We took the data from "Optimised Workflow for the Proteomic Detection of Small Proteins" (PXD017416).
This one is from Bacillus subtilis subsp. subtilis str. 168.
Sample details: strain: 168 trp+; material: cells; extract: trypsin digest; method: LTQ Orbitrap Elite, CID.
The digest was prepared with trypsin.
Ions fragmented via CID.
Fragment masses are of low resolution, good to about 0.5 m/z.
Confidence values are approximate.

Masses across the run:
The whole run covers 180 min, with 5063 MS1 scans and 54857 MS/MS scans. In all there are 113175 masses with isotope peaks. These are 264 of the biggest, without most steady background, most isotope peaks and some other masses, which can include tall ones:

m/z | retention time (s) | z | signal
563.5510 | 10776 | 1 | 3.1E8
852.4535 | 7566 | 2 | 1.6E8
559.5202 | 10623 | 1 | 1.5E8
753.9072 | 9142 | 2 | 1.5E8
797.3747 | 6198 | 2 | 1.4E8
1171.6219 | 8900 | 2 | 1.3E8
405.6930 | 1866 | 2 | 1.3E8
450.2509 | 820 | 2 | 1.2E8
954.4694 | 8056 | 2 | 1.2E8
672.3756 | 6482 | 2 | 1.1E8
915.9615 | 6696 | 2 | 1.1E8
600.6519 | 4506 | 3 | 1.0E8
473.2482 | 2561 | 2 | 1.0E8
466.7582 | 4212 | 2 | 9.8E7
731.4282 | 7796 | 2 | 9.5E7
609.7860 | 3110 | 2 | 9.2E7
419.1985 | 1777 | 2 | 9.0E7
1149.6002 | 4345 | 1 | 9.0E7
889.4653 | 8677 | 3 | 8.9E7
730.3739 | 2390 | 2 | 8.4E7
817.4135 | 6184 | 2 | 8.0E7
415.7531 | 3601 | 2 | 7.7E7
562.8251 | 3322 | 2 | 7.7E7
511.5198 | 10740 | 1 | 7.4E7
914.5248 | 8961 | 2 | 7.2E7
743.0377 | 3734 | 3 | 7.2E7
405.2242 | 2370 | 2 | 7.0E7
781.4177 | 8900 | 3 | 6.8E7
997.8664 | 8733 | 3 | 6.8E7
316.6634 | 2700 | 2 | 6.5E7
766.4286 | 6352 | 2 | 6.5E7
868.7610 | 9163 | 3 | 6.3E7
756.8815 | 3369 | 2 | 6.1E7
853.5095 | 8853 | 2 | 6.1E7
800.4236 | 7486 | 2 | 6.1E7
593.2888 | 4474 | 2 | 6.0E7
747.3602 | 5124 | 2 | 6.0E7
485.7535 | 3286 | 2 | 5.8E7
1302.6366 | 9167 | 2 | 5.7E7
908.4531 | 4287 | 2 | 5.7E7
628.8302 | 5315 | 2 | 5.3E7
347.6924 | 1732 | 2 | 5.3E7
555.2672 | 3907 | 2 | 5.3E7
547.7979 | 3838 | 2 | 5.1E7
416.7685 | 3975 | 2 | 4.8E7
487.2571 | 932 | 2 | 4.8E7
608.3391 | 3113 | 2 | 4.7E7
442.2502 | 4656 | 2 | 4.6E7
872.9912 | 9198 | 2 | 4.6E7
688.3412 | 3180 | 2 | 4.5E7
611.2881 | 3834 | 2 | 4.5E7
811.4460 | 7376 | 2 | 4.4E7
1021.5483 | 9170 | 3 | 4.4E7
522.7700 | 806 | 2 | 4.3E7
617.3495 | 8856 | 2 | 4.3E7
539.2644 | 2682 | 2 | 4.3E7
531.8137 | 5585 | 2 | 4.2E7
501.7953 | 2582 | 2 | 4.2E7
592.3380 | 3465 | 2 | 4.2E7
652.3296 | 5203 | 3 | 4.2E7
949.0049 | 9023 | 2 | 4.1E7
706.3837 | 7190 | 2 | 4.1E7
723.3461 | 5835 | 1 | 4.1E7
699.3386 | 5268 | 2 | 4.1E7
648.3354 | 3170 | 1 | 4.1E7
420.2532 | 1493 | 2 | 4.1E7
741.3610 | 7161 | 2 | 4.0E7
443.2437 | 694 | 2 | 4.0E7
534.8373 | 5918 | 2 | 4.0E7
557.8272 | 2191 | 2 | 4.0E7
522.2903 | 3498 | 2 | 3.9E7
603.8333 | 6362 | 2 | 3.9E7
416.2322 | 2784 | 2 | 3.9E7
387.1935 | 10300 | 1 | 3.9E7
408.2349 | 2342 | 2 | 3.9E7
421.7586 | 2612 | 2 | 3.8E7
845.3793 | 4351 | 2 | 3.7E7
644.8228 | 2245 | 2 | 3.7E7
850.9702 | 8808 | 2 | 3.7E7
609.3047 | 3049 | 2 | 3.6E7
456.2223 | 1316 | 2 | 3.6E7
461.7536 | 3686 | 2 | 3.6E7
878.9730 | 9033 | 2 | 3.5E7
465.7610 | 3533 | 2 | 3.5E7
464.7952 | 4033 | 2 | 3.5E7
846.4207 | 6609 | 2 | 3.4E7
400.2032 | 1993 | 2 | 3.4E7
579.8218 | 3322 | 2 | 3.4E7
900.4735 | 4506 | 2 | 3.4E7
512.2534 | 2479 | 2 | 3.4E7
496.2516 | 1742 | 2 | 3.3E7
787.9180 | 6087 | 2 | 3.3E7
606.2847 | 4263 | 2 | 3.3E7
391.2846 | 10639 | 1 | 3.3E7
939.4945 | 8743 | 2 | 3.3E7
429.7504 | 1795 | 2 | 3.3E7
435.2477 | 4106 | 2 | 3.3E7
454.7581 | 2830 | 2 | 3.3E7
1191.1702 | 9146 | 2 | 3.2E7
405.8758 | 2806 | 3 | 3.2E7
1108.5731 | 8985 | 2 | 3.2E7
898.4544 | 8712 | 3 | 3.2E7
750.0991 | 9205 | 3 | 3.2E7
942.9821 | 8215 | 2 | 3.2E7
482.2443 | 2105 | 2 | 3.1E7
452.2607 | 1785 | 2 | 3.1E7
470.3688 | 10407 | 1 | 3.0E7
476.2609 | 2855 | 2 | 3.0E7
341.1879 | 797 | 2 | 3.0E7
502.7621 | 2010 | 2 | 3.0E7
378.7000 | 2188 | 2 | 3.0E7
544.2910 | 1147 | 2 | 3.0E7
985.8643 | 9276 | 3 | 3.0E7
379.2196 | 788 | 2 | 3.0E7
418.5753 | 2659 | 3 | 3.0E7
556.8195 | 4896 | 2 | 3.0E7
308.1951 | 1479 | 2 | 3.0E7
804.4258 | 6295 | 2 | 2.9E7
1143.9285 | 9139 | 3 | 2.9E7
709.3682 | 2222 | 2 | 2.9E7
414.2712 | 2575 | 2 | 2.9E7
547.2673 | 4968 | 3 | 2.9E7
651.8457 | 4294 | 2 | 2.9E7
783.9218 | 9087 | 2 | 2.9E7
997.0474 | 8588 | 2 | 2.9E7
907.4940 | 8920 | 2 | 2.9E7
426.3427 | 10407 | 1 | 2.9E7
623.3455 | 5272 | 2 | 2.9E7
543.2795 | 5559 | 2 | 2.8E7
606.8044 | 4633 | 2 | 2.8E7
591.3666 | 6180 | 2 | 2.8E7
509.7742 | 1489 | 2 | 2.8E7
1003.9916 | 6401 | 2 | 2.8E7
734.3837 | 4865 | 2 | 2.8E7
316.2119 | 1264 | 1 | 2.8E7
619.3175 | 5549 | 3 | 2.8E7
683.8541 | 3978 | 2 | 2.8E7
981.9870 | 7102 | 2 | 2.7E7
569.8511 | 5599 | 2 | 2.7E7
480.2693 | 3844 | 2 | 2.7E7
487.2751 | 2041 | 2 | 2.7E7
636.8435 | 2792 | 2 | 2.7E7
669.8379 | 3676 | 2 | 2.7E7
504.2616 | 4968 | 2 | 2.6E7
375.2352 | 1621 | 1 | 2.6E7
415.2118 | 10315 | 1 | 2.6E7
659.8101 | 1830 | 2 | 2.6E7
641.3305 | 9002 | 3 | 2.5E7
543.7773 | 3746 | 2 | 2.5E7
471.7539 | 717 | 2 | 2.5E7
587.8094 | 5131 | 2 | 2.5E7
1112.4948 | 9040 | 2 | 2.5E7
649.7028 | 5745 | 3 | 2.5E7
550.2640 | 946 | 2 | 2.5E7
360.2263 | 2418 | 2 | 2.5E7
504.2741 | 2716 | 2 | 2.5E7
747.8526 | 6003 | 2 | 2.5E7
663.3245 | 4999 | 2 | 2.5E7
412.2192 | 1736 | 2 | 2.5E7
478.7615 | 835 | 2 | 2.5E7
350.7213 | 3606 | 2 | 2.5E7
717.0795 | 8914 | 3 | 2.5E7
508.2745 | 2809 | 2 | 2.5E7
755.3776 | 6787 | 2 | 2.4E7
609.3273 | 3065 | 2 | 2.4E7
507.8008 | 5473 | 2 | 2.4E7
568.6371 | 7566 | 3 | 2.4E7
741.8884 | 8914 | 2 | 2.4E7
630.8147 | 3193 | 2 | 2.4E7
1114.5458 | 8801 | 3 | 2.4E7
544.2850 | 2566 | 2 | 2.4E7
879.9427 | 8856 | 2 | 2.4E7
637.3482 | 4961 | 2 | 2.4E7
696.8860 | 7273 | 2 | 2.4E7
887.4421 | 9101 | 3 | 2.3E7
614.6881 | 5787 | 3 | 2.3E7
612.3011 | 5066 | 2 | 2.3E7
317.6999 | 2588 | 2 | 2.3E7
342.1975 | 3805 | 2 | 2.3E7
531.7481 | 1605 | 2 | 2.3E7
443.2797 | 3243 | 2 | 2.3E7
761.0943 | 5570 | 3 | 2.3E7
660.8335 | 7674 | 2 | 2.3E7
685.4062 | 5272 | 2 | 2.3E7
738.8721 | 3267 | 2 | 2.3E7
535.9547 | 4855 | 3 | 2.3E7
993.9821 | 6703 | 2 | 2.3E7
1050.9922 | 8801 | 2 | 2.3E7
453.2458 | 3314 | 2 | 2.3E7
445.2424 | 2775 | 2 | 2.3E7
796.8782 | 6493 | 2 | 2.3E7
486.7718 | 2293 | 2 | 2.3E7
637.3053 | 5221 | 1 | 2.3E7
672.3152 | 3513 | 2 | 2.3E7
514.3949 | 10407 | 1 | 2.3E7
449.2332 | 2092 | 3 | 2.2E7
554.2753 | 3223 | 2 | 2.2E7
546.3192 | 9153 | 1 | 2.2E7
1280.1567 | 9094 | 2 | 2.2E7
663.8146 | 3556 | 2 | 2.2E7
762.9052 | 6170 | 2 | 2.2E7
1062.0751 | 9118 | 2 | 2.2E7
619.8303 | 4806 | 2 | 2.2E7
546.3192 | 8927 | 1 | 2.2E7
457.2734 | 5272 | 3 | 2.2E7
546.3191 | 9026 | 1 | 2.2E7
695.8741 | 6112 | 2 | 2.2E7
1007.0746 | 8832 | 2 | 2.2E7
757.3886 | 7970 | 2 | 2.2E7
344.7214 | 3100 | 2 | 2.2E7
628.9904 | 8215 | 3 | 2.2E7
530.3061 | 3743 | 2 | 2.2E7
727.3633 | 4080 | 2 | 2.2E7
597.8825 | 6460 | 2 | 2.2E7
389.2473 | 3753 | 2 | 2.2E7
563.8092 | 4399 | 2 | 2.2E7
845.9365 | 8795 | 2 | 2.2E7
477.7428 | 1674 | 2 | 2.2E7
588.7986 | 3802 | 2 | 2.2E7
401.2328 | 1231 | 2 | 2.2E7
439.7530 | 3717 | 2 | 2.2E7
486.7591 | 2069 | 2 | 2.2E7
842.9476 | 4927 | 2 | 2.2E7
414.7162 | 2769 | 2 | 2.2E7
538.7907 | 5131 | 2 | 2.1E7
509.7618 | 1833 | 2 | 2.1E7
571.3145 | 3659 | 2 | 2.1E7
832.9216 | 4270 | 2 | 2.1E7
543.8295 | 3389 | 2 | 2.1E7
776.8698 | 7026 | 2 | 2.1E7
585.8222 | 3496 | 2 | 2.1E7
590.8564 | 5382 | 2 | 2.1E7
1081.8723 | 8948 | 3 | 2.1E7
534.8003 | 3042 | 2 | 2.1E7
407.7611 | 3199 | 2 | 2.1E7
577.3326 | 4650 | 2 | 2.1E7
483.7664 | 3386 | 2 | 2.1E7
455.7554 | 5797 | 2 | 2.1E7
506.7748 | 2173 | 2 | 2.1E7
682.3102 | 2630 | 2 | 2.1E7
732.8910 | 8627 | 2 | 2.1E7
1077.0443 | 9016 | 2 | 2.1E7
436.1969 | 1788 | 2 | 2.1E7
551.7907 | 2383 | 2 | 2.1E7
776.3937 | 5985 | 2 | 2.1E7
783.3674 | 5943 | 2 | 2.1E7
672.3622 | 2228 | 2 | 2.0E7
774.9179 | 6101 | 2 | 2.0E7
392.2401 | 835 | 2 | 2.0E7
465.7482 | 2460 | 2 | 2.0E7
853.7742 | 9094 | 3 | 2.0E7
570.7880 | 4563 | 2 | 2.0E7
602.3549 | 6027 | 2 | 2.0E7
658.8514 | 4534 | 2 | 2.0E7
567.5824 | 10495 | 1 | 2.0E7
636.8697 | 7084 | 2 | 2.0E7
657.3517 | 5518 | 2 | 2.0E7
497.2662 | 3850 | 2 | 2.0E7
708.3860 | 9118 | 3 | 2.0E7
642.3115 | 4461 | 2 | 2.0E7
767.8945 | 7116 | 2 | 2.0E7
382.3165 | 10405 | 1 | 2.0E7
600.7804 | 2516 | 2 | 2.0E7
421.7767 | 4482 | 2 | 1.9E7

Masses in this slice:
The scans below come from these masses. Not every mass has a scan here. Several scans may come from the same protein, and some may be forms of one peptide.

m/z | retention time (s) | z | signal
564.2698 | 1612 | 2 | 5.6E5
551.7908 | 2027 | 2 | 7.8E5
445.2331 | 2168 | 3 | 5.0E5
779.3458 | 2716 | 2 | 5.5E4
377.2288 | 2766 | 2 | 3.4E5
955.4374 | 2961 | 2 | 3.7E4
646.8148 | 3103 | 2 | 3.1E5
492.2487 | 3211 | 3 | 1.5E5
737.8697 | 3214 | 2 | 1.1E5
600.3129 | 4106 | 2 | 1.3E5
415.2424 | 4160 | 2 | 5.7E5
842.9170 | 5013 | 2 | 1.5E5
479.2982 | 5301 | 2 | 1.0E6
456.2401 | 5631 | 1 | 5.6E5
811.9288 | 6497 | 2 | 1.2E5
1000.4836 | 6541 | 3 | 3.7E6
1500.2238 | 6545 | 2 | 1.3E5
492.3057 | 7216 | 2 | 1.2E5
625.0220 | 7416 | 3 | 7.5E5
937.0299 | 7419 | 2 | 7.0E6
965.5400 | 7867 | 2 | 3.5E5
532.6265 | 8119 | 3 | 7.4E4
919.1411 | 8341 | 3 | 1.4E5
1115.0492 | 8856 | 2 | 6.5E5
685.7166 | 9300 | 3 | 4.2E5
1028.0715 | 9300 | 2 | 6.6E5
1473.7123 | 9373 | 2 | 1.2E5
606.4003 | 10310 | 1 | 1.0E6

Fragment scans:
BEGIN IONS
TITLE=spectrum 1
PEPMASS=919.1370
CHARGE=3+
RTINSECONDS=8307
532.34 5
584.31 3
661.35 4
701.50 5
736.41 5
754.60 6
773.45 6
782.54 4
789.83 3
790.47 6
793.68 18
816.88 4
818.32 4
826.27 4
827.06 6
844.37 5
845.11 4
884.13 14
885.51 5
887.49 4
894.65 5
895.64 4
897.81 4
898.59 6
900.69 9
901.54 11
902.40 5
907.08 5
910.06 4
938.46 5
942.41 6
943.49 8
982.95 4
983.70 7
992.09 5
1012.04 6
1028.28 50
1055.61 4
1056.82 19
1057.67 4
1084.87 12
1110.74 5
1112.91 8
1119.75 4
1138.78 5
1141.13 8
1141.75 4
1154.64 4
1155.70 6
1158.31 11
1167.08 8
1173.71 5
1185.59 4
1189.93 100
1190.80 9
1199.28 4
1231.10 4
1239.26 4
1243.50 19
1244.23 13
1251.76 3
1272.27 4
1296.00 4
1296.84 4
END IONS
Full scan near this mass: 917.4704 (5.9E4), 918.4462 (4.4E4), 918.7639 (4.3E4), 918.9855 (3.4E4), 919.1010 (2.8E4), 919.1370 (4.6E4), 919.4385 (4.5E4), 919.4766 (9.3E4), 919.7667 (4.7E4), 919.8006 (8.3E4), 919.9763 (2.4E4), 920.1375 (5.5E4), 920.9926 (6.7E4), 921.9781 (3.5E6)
Peak assignments: y5 (532.34); b6 (701.50); y7 (773.45); y22³⁺ (793.68); y8 (844.37); b18²⁺ (992.09); y19²⁺ (1028.28); y20²⁺ (1084.87); b20²⁺ (1112.91); y22²⁺ (1189.93); y23²⁺ (1239.26)
Top hit: YDVPLLPVDSEHSAIFQALQGEQAK (confidence 99%)

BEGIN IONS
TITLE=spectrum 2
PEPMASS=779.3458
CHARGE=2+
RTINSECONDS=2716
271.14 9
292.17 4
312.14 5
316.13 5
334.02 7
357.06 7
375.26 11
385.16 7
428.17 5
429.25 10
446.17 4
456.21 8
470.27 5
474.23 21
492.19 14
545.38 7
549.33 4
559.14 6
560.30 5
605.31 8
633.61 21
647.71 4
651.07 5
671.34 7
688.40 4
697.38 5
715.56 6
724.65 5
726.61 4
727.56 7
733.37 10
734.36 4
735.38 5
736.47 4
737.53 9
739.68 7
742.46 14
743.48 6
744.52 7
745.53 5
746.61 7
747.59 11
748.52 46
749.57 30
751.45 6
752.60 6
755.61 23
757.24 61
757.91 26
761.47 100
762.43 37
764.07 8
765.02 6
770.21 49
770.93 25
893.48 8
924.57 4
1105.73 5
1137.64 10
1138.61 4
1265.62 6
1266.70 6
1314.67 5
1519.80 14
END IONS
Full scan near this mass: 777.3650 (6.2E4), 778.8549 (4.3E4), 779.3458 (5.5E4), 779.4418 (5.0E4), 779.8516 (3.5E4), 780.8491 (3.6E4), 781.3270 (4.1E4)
Peak assignments: nothing assigned
Top hit: unidentified

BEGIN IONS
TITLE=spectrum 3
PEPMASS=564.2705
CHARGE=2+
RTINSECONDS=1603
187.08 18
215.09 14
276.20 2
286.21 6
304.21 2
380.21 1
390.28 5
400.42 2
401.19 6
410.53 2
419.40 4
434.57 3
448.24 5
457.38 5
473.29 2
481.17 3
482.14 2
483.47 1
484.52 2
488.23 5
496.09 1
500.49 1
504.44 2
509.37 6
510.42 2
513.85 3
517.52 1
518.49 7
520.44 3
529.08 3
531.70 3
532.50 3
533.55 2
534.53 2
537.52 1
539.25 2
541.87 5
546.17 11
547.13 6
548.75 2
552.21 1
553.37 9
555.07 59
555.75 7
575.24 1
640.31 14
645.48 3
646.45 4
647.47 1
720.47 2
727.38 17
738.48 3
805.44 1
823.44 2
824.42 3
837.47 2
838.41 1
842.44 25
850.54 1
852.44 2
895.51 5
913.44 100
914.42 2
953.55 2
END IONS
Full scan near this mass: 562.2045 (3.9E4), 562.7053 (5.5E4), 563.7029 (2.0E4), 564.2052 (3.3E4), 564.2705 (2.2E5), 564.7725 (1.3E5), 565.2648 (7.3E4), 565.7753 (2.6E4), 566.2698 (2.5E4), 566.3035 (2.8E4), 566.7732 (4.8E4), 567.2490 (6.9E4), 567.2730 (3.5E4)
Peak assignments: a2 (187.08); b2 (215.09); y2 (276.20); b3 (286.21); y3 (390.28); b4 (401.19); y8²⁺ (457.38); b5 (488.23); y9²⁺ (513.85); y4 (553.37); parent-H2O²⁺ (555.07); y5 (640.31); b7-H2O (720.47); y6 (727.38); b7 (738.48); y7 (842.44); b8 (852.44); y8-H2O (895.51); y8 (913.44); y8 M+1 (914.42)
Top hit: TLADSSYNTR (confidence 99%)

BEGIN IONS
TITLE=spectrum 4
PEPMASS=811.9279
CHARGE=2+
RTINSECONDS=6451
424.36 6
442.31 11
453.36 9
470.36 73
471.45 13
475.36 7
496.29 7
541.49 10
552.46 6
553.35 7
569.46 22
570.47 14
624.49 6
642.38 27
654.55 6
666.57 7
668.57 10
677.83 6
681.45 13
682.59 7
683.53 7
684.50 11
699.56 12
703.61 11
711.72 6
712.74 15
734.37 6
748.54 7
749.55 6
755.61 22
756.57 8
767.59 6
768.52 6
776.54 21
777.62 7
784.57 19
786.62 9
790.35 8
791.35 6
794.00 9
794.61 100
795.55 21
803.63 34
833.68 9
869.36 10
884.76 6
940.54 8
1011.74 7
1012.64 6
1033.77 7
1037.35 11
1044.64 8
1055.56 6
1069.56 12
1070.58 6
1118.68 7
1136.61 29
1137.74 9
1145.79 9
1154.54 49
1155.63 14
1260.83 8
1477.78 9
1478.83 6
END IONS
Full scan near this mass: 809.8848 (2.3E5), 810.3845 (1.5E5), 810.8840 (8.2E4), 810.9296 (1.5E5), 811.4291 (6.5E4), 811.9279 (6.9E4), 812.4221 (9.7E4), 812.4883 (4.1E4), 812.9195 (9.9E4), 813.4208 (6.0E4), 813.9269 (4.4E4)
Peak assignments: nothing assigned
Top hit: not identified

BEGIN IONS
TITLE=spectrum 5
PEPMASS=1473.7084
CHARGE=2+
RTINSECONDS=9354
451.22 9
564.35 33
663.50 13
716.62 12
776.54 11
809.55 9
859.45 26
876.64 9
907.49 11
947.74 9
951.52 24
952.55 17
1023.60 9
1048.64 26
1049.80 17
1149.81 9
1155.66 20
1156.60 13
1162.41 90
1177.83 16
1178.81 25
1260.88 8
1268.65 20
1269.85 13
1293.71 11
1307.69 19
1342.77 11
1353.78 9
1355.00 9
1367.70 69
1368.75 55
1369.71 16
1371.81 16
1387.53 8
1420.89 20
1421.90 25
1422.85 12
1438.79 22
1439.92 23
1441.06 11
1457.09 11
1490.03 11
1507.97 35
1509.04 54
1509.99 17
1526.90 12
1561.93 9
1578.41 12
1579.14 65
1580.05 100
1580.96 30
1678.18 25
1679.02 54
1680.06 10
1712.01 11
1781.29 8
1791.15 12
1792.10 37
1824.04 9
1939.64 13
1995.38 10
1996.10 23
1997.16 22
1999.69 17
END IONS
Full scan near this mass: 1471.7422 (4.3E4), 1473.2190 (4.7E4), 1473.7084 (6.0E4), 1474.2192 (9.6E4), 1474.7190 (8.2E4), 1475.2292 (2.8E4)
Peak assignments: y3 (451.22); y4 (564.35); y5 (663.50); y6 (776.54); y8 (947.74); b8 (951.52); b8 M+1 (952.55); y9 (1048.64); y9 M+1 (1049.80); b10 (1155.66); b10 M+1 (1156.60); y21²⁺ (1162.41); y10 (1177.83); b11 (1268.65); b11 M+1 (1269.85); y24²⁺ (1342.77); b12 (1367.70); b12 M+1 (1368.75); b13-H2O (1420.89); y12 (1421.90); y12 M+1 (1422.85); b13 (1438.79); b13 M+1 (1439.92); y13 (1509.04); y13 M+1 (1509.99); y14-H2O (1561.93); y14 (1580.05); y14 M+1 (1580.96); y15 (1679.02); y15 M+1 (1680.06); y16 (1792.10); y18 (1996.10); y18 M+1 (1997.16)
Top hit: DFVFDPTEGFLVASN[Deamidated]EETGNLVLFER (confidence 40%); or DFVFDPTEGFLVASNEETGN[Deamidated]LVLFER (confidence 25%)
The doubt is over which residue is modified.

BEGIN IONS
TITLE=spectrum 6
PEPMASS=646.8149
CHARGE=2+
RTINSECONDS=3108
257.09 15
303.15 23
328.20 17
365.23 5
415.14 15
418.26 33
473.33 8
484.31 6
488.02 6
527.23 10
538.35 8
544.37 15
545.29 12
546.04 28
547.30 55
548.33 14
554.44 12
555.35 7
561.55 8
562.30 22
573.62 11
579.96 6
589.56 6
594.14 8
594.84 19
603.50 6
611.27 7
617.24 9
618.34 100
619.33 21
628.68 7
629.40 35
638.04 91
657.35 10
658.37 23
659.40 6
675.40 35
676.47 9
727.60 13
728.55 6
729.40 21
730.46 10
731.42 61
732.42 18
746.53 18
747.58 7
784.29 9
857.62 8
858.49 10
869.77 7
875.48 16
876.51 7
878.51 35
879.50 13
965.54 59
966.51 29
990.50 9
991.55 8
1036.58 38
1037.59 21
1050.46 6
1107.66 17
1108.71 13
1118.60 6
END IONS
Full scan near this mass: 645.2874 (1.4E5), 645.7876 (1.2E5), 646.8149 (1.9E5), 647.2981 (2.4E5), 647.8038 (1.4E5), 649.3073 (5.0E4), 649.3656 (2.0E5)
Peak assignments: b3 (257.09); y2 (303.15); b4 (328.20); b5 (415.14); y3 (418.26); b6-H2O (544.37); y4 (547.30); y4 M+1 (548.33); y10²⁺ (554.44); b6 (562.30); y5 (618.34); y5 M+1 (619.33); parent-H2O²⁺ (638.04); b7-H2O (657.35); b7-NH3 (658.37); b7-NH3 M+1 (659.40); b7 (675.40); b7 M+1 (676.47); b8-NH3 (729.40); b8-NH3 M+1 (730.46); y6 (731.42); y6 M+1 (732.42); b8 (746.53); b8 M+1 (747.58); b9-NH3 (858.49); b9 (875.48); b9 M+1 (876.51); y7 (878.51); y7 M+1 (879.50); y8 (965.54); y8 M+1 (966.51); b10 (990.50); y9 (1036.58); y9 M+1 (1037.59); y10 (1107.66); y10 M+1 (1108.71); b11 (1118.60)
Top hit: NAAASFIAEDQR (confidence 99%)

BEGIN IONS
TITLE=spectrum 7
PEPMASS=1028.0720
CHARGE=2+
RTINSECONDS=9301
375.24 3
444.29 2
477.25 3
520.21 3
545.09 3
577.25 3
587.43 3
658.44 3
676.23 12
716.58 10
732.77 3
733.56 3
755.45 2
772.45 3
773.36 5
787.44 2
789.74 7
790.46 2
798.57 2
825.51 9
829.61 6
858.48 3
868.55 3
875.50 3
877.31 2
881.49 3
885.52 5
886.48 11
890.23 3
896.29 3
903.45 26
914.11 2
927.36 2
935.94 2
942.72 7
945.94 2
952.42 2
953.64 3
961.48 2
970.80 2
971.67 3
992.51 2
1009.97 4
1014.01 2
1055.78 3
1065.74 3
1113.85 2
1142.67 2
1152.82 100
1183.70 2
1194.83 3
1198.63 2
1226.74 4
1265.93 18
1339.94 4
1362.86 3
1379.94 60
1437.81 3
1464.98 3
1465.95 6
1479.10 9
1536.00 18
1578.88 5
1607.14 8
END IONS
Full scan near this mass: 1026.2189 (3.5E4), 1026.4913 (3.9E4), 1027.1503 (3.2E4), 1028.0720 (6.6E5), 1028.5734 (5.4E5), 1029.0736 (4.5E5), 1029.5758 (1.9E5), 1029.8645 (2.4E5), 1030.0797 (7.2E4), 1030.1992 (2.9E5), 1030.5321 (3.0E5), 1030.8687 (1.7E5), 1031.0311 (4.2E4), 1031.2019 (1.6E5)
Peak assignments: y3 (375.24); b5 (520.21); b6 (577.25); y5 (587.43); b7-H2O (658.44); b7 (676.23); y6 (716.58); b8-H2O (772.45); b8-NH3 (773.36); b8 (790.46); y7 (829.61); a9 (875.50); b9-H2O (885.52); b9-NH3 (886.48); b9 (903.45); y8 (942.72); y9 (1055.78); y10 (1152.82); b12 (1226.74); y11 (1265.93); b13 (1339.94); y12-NH3 (1362.86); y12 (1379.94); y13 (1479.10); y14 (1536.00); y15 (1607.14)
Top hit: MDMAAGVNLPILLEVLSLR (confidence 99%)

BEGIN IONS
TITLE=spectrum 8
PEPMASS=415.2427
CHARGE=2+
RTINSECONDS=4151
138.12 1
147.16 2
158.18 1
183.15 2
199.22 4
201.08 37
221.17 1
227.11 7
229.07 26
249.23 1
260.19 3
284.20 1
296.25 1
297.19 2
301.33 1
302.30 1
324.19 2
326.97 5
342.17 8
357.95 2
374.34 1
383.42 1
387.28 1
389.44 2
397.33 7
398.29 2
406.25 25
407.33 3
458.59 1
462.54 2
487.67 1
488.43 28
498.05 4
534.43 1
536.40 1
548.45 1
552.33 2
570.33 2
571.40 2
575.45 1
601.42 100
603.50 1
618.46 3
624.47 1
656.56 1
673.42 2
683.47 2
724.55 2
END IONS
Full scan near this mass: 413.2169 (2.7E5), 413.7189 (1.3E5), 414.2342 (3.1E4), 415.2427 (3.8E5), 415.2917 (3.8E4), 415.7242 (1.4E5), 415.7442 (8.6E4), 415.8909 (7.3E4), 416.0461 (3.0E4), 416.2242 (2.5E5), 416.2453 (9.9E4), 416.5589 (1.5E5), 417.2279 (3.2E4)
Peak assignments: a2 (201.08); b2 (229.07); y2 (260.19); b3 (342.17); parent-H2O²⁺ (406.25); y4 (488.43); y5 (601.42)
Top hit: DLLNNLK (confidence 99%)

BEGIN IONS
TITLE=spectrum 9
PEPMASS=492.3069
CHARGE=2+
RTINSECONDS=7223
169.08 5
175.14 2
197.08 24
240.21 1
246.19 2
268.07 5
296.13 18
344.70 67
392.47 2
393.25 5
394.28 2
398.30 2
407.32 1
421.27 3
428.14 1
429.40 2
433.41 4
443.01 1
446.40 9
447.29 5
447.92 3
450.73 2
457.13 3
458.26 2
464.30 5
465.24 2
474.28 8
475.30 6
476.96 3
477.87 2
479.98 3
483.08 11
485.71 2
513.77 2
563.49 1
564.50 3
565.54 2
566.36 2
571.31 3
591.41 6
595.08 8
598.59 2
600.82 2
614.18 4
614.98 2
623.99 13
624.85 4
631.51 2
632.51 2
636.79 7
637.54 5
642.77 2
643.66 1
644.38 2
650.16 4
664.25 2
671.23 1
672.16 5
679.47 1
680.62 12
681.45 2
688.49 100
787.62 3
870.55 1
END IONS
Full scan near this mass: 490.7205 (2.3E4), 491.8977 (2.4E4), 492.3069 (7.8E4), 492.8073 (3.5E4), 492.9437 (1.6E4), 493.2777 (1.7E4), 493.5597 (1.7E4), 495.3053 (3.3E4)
Peak assignments: a2 (169.08); b2 (197.08); b3 (296.13); y6²⁺ (344.70); a5 (464.30); parent-H2O²⁺ (483.08); y6 (688.49); y7 (787.62)
Top hit: [Delta:H(2)C(2)]-LGVPVVFAR (confidence 85%)

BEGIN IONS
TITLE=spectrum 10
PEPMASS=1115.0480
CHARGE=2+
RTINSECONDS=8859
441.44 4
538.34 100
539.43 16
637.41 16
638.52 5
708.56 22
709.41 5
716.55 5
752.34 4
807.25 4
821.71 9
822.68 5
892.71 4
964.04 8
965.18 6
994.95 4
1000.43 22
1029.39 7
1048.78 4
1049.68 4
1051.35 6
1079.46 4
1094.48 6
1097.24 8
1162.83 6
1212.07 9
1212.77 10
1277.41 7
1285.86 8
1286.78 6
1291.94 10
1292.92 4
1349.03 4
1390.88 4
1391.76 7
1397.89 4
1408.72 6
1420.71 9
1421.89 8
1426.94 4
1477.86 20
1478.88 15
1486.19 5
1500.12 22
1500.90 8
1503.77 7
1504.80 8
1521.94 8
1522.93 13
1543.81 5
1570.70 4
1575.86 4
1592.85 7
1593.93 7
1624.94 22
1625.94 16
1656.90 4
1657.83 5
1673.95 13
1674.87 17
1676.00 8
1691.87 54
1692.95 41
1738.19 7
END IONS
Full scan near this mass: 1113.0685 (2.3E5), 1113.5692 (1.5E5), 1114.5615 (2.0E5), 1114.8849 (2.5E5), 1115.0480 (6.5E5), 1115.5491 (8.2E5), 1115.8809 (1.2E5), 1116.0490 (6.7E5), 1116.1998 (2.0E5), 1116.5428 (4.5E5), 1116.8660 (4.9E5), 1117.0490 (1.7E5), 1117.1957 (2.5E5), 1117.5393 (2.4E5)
Peak assignments: y3 (441.44); y4 (538.34); y4 M+1 (539.43); y5 (637.41); y5 M+1 (638.52); y6 (708.56); y6 M+1 (709.41); b7 (752.34); y7 (821.71); y7 M+1 (822.68); y9 (1048.78); y10 (1162.83); y11 (1291.94); y11 M+1 (1292.92); b13-NH3 (1391.76); b13 (1408.72); y12 (1420.71); y12 M+1 (1421.89); y13 (1477.86); y13 M+1 (1478.88); b14-H2O (1503.77); b14-NH3 (1504.80); b15-NH3 (1575.86); b15 (1592.85); b15 M+1 (1593.93); y14 (1624.94); y14 M+1 (1625.94); b16-H2O (1673.95); b16-NH3 (1674.87); b16-NH3 M+1 (1676.00); b16 (1691.87); b16 M+1 (1692.95)
Top hit: ESSGMIFGEENNLIAVPFFK (confidence 99%)

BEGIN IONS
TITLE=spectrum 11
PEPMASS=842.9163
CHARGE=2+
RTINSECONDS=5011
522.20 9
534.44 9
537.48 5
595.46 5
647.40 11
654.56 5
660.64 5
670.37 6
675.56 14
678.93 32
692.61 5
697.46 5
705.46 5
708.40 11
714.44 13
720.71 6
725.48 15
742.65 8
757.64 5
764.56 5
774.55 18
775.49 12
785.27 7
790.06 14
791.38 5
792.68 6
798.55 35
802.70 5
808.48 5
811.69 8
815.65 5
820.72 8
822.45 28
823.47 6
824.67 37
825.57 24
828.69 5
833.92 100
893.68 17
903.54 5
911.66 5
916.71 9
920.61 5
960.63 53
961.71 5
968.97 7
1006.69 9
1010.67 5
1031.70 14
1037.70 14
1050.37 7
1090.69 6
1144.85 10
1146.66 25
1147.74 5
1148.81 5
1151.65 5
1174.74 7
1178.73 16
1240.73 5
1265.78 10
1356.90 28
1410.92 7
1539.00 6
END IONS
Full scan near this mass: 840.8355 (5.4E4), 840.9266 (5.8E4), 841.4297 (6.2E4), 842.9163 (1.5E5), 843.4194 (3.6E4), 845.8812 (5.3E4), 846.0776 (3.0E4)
Peak assignments: y4 (534.44); y5 (647.40); y11²⁺ (678.93); a6 (697.46); b6-NH3 (708.40); y12²⁺ (714.44); b6 (725.48); b7-H2O (764.56); y6 (775.49); parent-H2O²⁺ (833.92); y7 (903.54); y8 (960.63); y8 M+1 (961.71); a9 (1010.67); y9 (1146.66); y9 M+1 (1147.74); b10 (1151.65); y11 (1356.90); y13-H2O (1539.00)
Top hit: QEAPLWGQQLTEER (confidence 99%)

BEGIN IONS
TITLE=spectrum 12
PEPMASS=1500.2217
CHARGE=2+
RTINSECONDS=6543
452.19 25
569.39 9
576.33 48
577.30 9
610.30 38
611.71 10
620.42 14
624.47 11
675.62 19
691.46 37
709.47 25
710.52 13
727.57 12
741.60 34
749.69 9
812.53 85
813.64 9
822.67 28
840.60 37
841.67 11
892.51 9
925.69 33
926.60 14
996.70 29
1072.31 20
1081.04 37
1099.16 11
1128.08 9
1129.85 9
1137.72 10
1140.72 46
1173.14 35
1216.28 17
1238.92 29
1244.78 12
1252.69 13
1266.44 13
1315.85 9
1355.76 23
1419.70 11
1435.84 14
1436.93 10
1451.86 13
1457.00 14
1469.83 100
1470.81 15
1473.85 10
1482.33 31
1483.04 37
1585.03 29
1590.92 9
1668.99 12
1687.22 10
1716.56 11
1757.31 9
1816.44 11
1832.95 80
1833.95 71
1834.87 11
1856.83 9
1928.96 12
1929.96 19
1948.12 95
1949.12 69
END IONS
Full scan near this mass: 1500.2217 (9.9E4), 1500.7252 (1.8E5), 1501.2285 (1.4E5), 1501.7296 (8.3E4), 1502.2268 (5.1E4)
Peak assignments: b5 (569.39); y5 (576.33); y5 M+1 (577.30); y6 (675.62); b7-H2O (709.47); b7 (727.57); y7 (812.53); y7 M+1 (813.64); b8-H2O (822.67); b8 (840.60); b8 M+1 (841.67); y8 (925.69); y8 M+1 (926.60); y9 (996.70); y11 (1140.72); y23²⁺ (1216.28); y13 (1355.76); y27²⁺ (1435.84); y14-H2O (1451.86); y14 (1469.83); y14 M+1 (1470.81); y17 (1832.95); y17 M+1 (1833.95); y18-H2O (1929.96); y18 (1948.12); y18 M+1 (1949.12)
Top hit: EIQVVSAIPDDFTDNSQGSAIHVTQDGR (confidence 99%)

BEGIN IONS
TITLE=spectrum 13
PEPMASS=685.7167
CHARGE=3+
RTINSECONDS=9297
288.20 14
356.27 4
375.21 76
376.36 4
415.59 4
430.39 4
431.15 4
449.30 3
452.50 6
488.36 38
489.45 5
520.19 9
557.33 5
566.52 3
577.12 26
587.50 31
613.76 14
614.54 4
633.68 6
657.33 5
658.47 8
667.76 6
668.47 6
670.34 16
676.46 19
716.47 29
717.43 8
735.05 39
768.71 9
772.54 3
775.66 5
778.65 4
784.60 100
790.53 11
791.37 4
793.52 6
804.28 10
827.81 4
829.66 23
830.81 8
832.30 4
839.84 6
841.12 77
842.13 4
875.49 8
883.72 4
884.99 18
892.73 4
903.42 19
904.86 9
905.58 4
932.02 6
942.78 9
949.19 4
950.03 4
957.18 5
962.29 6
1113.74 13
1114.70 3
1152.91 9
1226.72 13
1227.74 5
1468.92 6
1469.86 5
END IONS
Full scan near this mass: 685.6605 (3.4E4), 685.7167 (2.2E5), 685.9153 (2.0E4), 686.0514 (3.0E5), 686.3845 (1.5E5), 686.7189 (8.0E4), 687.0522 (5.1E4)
Same neutral mass as scan 7, in a different charge state and at about the same time. Recurring here: scan 7's b9, b12, y3, y5, y6, y7, y8 and y10.
Peak assignments: y2 (288.20); y3 (375.21); y3 M+1 (376.36); y7²⁺ (415.59); b4-H2O (431.15); b4 (449.30); b9²⁺ (452.50); y4 (488.36); y4 M+1 (489.45); b5 (520.19); b11²⁺ (557.33); y10²⁺ or b6 (577.12); y5 (587.50); b12²⁺ (613.76); y11²⁺ (633.68); b7-H2O (658.47); b13²⁺ (670.34); b7 (676.46); y6 (716.47); y6 M+1 (717.43); b14²⁺ (735.05); y14²⁺ (768.71); b8-H2O (772.54); b15-H2O²⁺ (775.66); b15²⁺ (784.60); b8 (790.53); b8 M+1 (791.37); y15²⁺ (804.28); y7 (829.66); y7 M+1 (830.81); y16²⁺ (839.84); b16²⁺ (841.12); b17-H2O²⁺ or a9 (875.49); b9 (903.42); y8 (942.78); b11 (1113.74); b11 M+1 (1114.70); y10 (1152.91); b12 (1226.72); b12 M+1 (1227.74); b14 (1468.92); b14 M+1 (1469.86)
Top hit: MDMAAGVNLPILLEVLSLR (confidence 99%)

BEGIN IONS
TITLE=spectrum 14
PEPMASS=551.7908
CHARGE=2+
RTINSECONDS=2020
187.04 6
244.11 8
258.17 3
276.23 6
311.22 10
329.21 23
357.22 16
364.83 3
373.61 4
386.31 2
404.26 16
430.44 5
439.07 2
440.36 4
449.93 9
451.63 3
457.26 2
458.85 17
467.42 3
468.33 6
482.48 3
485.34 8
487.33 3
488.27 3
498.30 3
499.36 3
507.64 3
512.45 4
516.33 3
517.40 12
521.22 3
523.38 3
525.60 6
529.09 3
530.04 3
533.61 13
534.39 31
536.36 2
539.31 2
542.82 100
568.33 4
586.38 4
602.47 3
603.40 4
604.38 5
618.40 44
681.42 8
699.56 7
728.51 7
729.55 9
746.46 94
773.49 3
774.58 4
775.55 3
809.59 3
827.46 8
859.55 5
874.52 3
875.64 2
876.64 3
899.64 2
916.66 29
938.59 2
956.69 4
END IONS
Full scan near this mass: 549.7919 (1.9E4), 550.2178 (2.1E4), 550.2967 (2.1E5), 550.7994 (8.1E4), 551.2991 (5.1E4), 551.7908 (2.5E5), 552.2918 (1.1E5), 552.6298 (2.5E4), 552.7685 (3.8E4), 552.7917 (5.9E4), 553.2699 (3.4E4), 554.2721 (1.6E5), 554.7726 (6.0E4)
Peak assignments: b2 (187.04); b3 (244.11); y2-H2O (258.17); y2 (276.23); a4 (329.21); b4 (357.22); y3-H2O (386.31); y3 (404.26); y8-H2O²⁺ (449.93); a5 (457.26); y8²⁺ (458.85); b5-NH3 (468.33); b5 (485.34); y4 (517.40); parent-H2O²⁺ (542.82); b6-H2O (568.33); b6 (586.38); y5 (618.40); b7-H2O (681.42); b7 (699.56); y6-H2O (728.51); y6 (746.46); b8 (827.46); y7 (859.55); y8 (916.66); b9-H2O (938.59)
Top hit: GEGIQTLQEK (confidence 99%)

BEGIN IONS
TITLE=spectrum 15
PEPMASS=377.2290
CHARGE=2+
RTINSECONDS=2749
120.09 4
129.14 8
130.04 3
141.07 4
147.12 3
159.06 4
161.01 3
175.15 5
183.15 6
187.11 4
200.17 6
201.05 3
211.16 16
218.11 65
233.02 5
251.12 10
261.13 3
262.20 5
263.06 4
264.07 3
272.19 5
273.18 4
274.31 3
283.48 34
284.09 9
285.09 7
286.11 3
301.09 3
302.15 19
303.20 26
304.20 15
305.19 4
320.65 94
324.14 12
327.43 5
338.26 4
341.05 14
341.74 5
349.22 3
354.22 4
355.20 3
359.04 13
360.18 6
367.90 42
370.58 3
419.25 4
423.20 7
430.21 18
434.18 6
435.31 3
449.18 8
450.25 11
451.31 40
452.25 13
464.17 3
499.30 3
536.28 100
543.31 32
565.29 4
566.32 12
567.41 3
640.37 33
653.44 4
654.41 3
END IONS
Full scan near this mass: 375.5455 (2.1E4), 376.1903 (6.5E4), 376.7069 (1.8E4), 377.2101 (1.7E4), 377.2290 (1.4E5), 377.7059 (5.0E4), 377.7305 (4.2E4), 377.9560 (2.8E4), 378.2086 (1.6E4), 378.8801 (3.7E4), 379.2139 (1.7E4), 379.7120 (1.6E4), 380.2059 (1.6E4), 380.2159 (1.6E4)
Peak assignments: y1 (147.12); a2 (183.15); y2-H2O (200.17); b2 (211.16); y2 (218.11); y6²⁺ (320.65); b3 (324.14); parent-H2O²⁺ (367.90); y4 (430.21); b5 (536.28); y5 (543.31); y6 (640.37)
Top hit: LPLPDAK (confidence 95%)

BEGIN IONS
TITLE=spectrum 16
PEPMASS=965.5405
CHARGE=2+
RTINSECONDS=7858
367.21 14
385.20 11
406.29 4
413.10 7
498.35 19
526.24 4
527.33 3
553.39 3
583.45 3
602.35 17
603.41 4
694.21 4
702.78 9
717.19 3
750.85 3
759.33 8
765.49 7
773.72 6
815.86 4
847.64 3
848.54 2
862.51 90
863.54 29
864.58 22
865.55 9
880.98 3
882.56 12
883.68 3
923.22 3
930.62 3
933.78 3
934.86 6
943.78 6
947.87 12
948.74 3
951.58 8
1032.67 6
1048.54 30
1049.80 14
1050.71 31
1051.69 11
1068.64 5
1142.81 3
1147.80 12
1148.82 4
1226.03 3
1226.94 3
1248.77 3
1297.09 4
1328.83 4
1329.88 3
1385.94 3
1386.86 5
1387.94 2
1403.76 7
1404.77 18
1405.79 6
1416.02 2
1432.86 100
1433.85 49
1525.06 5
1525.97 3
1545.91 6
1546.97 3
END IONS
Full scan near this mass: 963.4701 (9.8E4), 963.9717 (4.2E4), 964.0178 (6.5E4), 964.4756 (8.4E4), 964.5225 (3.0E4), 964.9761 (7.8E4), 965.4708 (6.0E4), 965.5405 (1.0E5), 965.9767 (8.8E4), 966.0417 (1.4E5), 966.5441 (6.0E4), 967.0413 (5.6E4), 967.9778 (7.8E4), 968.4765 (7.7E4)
Peak assignments: b3-H2O (367.21); b3 (385.20); y3 (406.29); b4 (498.35); y5 (602.35); y5 M+1 (603.41); y7 (862.51); y7 M+1 (863.54); b8 (882.56); b8 M+1 (883.68); b9-H2O (951.58); y9 (1048.54); b10-H2O (1050.71); b10-H2O M+1 (1051.69); b10 (1068.64); y10 or b11-H2O (1147.80); y11 (1248.77); b12 (1328.83); b12 M+1 (1329.88); y13 (1432.86); y13 M+1 (1433.85); y14 (1545.91); y14 M+1 (1546.97)
Top hit: [Carbamidomethyl]-LTLLPSTVSVPYPVC[Carbamidomethyl]VK (confidence 75%)

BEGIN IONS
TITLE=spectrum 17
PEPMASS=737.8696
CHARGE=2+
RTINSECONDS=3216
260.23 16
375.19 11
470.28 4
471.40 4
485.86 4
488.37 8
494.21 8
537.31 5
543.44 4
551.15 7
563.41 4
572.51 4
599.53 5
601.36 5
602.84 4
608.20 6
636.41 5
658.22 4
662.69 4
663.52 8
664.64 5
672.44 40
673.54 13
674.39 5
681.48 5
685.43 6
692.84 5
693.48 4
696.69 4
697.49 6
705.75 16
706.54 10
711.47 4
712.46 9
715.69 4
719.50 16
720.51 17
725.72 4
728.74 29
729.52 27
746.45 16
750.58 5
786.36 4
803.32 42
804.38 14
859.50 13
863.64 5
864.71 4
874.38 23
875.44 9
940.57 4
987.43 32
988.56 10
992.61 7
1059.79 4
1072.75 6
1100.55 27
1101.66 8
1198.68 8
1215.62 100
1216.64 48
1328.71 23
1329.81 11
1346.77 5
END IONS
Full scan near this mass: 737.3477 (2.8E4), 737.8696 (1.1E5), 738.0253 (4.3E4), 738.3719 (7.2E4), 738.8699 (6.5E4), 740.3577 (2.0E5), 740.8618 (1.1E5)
Peak assignments: y2 (260.23); y3 (375.19); y4-H2O (470.28); y4-NH3 (471.40); y4 (488.37); y5 (601.36); y6 (672.44); y6 M+1 (673.54); parent-H2O²⁺ (728.74); b6-NH3 (786.36); b6 (803.32); b6 M+1 (804.38); b7 (874.38); b7 M+1 (875.44); b8 (987.43); b8 M+1 (988.56); b9 (1100.55); b9 M+1 (1101.66); b10 (1215.62); b10 M+1 (1216.64); b11 (1328.71); b11 M+1 (1329.81)
Top hit: RQEC[Carbamidomethyl]NDALLDLK (confidence 99%)

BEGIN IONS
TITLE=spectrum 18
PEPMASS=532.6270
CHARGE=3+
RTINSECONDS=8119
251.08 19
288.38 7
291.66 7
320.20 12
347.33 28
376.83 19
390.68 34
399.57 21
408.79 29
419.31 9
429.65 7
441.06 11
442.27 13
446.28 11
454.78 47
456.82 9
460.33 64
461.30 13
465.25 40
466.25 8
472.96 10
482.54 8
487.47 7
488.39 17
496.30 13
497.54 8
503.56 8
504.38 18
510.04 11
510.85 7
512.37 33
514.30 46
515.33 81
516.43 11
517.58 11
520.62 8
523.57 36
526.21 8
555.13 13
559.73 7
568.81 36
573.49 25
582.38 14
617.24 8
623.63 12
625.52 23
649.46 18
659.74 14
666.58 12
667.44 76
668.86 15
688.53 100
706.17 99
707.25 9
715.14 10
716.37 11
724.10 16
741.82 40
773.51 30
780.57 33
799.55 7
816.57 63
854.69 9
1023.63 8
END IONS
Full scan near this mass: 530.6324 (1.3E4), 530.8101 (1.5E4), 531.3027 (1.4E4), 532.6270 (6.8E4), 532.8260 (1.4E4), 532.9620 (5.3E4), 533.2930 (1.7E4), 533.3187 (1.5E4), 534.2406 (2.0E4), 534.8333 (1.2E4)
Peak assignments: y3 (347.33); b7²⁺ (390.68); y7²⁺ (408.79); b8²⁺ (454.78); y4 (460.33); y4 M+1 (461.30); y8²⁺ (465.25); b9-H2O²⁺ (503.56); b9²⁺ (512.37); b10²⁺ (568.81); y5 (573.49); b11²⁺ (625.52); b6-H2O (649.46); b6 (667.44); b12²⁺ (668.86); y6 (688.53); b7 (780.57); y7-NH3 (799.55); y7 (816.57); b9 (1023.63)
Top hit: DLHDSVLQDLISLK (confidence 99%)

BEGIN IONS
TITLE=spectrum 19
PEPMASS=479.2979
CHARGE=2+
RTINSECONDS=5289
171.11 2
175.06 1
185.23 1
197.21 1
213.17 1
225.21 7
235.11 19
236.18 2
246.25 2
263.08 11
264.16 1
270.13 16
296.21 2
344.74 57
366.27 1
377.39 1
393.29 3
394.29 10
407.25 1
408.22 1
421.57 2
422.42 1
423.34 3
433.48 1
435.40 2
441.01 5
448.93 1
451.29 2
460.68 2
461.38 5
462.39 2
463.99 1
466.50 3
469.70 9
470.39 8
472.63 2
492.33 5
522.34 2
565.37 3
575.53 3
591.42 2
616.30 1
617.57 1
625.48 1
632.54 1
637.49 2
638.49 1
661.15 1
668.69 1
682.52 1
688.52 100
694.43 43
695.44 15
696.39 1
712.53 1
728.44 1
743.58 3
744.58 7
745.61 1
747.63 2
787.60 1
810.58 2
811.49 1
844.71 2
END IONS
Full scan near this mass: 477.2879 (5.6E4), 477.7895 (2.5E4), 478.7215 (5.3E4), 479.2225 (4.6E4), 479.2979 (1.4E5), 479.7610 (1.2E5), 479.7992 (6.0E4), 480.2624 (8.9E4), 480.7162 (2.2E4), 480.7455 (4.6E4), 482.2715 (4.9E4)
Against scan 9, the neutral mass is about 26.02 Da lighter. The peaks in common include that scan's y6 and y6²⁺. Shifted by that mass: scan 9's b3 to 270.13.
Peak assignments: b3 (270.13); y6²⁺ (344.74); y3 (393.29); y7²⁺ (394.29); b5 (466.50); parent-H2O²⁺ (470.39); y4 (492.33); b6 (565.37); y6 (688.52); b7-H2O (694.43); b7-H2O M+1 (695.44)
Top hit: LGVPVVFAR (confidence 99%)

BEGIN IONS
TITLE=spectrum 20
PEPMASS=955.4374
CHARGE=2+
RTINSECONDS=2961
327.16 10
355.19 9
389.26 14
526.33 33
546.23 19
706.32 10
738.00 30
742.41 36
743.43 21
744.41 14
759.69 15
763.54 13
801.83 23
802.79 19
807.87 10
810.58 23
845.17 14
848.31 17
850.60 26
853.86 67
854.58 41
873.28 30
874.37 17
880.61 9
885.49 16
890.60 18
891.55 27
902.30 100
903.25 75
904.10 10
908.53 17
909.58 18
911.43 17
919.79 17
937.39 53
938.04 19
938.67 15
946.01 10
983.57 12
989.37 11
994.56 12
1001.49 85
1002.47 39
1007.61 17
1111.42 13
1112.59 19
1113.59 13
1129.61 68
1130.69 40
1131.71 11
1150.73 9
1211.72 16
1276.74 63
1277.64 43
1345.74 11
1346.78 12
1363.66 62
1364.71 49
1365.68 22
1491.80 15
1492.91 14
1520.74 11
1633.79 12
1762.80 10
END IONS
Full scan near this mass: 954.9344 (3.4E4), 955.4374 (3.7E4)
Peak assignments: y3 (389.26); y4 (526.33); b5 (546.23); y6 (742.41); y6 M+1 (743.43); y13²⁺ (810.58); y14²⁺ (853.86); y7-NH3 (885.49); y7 (902.30); b8 (908.53); parent-H2O²⁺ (946.01); y8-H2O (983.57); y8 (1001.49); y8 M+1 (1002.47); b9 (1007.61); y9-NH3 (1112.59); y9-NH3 M+1 (1113.59); y9 (1129.61); y9 M+1 (1130.69); y10 (1276.74); y10 M+1 (1277.64); y11-H2O (1345.74); y11 (1363.66); y11 M+1 (1364.71); y12 (1491.80); y12 M+1 (1492.91); b13 (1520.74); b14 (1633.79); b15 (1762.80)
Top hit: AMSQQSFQVC[Carbamidomethyl]SEHLEK isolated at M+1 (confidence 99%)

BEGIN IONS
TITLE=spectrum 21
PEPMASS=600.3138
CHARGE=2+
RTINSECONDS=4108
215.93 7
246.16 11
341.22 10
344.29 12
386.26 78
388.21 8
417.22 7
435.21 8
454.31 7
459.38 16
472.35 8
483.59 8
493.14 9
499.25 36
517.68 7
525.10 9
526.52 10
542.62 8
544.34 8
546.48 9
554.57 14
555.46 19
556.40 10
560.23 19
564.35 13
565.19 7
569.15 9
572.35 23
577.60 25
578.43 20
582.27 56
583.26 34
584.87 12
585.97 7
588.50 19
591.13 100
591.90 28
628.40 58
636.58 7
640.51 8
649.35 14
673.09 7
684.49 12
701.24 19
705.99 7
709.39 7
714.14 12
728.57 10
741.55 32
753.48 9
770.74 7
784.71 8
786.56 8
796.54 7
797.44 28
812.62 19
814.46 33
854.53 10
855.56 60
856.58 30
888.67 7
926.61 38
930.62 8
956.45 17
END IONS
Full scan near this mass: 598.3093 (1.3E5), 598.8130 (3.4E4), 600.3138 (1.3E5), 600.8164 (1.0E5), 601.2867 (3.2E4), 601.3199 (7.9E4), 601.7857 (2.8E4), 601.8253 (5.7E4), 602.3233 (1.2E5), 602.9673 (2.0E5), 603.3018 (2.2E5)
Peak assignments: a2 (246.16); y3 (386.26); b3 (388.21); b4 (459.38); y4 (499.25); b5 (572.35); parent-H2O²⁺ (591.13); y5 (628.40); b6 (701.24); y6 (741.55); a7 (786.56); b7-H2O (796.54); b7-NH3 (797.44); y7 (812.62); b7 (814.46); y8 (926.61)
Top hit: C[Carbamidomethyl]LNALEIPNR (confidence 99%)

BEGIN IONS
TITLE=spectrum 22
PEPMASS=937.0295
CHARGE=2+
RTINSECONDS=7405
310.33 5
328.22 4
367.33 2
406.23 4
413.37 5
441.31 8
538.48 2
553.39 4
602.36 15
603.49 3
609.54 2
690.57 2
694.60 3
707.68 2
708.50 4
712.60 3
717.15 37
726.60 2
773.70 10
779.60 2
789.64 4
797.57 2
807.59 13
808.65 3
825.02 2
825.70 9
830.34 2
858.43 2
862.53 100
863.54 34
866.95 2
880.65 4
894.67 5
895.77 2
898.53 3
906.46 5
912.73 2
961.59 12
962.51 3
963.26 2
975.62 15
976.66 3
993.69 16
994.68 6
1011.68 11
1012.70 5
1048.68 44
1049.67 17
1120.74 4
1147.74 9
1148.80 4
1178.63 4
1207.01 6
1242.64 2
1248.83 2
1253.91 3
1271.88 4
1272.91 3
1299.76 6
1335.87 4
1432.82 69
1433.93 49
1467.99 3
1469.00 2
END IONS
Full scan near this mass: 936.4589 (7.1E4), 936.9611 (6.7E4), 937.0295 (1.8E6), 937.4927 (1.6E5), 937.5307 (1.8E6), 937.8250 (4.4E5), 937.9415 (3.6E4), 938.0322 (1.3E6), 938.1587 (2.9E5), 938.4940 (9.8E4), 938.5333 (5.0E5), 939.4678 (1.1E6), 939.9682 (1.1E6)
Peak assignments: b3-H2O (310.33); b3 (328.22); y3 (406.23); a4 (413.37); b4 (441.31); b5 (538.48); y5 (602.36); y5 M+1 (603.49); b7-H2O (708.50); y13²⁺ (717.15); b7 (726.60); y14²⁺ (773.70); a8 (797.57); b8-H2O (807.59); b8-H2O M+1 (808.65); b8 (825.70); y7 (862.53); y7 M+1 (863.54); y16²⁺ (880.65); b9-H2O (894.67); b9-H2O M+1 (895.77); b9 (912.73); y8 (961.59); y8 M+1 (962.51); b10-H2O (993.69); b10 (1011.68); b10 M+1 (1012.70); y9 (1048.68); y9 M+1 (1049.67); y10 (1147.74); y10 M+1 (1148.80); y11 (1248.83); b12-H2O (1253.91); b12 (1271.88); b12 M+1 (1272.91); y12 (1335.87); y13 (1432.82); y13 M+1 (1433.93); b14 (1467.99); b14 M+1 (1469.00)
Top hit: LTLLPSTVSVPYPVC[Carbamidomethyl]VK (confidence 99%)

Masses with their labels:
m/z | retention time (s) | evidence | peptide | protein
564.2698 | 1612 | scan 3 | TLADSSYNTR | galK
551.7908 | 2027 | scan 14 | GEGIQTLQEK | levD
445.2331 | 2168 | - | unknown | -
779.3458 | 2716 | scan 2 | unknown | -
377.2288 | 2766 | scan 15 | LPLPDAK | dxr
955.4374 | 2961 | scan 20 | AMSQQSFQVC[Carbamidomethyl]SEHLEK isolated at M+1 | levD
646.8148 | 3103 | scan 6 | NAAASFIAEDQR | levD
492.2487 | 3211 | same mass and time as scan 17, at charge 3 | RQEC[Carbamidomethyl]NDALLDLK | galK
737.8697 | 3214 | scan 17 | RQEC[Carbamidomethyl]NDALLDLK | galK
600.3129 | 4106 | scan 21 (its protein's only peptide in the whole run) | C[Carbamidomethyl]LNALEIPNR | tcyC (rests on one peptide)
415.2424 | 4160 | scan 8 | DLLNNLK | levD
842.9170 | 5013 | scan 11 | QEAPLWGQQLTEER | ybfA
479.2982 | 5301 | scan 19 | LGVPVVFAR | xpt
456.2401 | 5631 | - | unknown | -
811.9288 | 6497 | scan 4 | unknown | -
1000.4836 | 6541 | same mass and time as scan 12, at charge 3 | EIQVVSAIPDDFTDNSQGSAIHVTQDGR | pgl
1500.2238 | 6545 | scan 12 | EIQVVSAIPDDFTDNSQGSAIHVTQDGR | pgl
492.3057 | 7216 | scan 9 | [Delta:H(2)C(2)]-LGVPVVFAR | xpt
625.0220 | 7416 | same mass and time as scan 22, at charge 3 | LTLLPSTVSVPYPVC[Carbamidomethyl]VK | pgl
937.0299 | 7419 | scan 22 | LTLLPSTVSVPYPVC[Carbamidomethyl]VK | pgl
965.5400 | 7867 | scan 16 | [Carbamidomethyl]-LTLLPSTVSVPYPVC[Carbamidomethyl]VK (uncertain) | pgl, if the peptide is right
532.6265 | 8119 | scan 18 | DLHDSVLQDLISLK | comP
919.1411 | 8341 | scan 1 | YDVPLLPVDSEHSAIFQALQGEQAK | dxr
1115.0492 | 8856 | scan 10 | ESSGMIFGEENNLIAVPFFK | levD
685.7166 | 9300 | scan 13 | MDMAAGVNLPILLEVLSLR | levD
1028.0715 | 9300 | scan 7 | MDMAAGVNLPILLEVLSLR | levD
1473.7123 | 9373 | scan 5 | DFVFDPTEGFLVASN[Deamidated]EETGNLVLFER (only a guess) | pgl, if the peptide is right
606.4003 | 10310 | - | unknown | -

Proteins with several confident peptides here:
- Scans 1 and 15: 2 peptides of 1-deoxy-D-xylulose 5-phosphate reductoisomerase (dxr, O31753). These scans cover residues 140-164 and 278-284 of its 383 residues.
- Scans 3 and 17: 2 peptides of Galactokinase (galK, P39574). These scans cover residues 218-239 of its 390 residues.
- Scans 6, 7, 8, 10, 13, 14 and 20: 6 peptides of PTS system fructose-specific EIIA component (levD, P26379). These scans cover residues 18-47, 74-104 and 111-133 of its 146 residues.
- Scans 12 and 22: 2 peptides of 6-phosphogluconolactonase (pgl, O34499). These scans cover residues 230-257 and 328-344 of its 349 residues. Scans 5 and 16 may belong here too.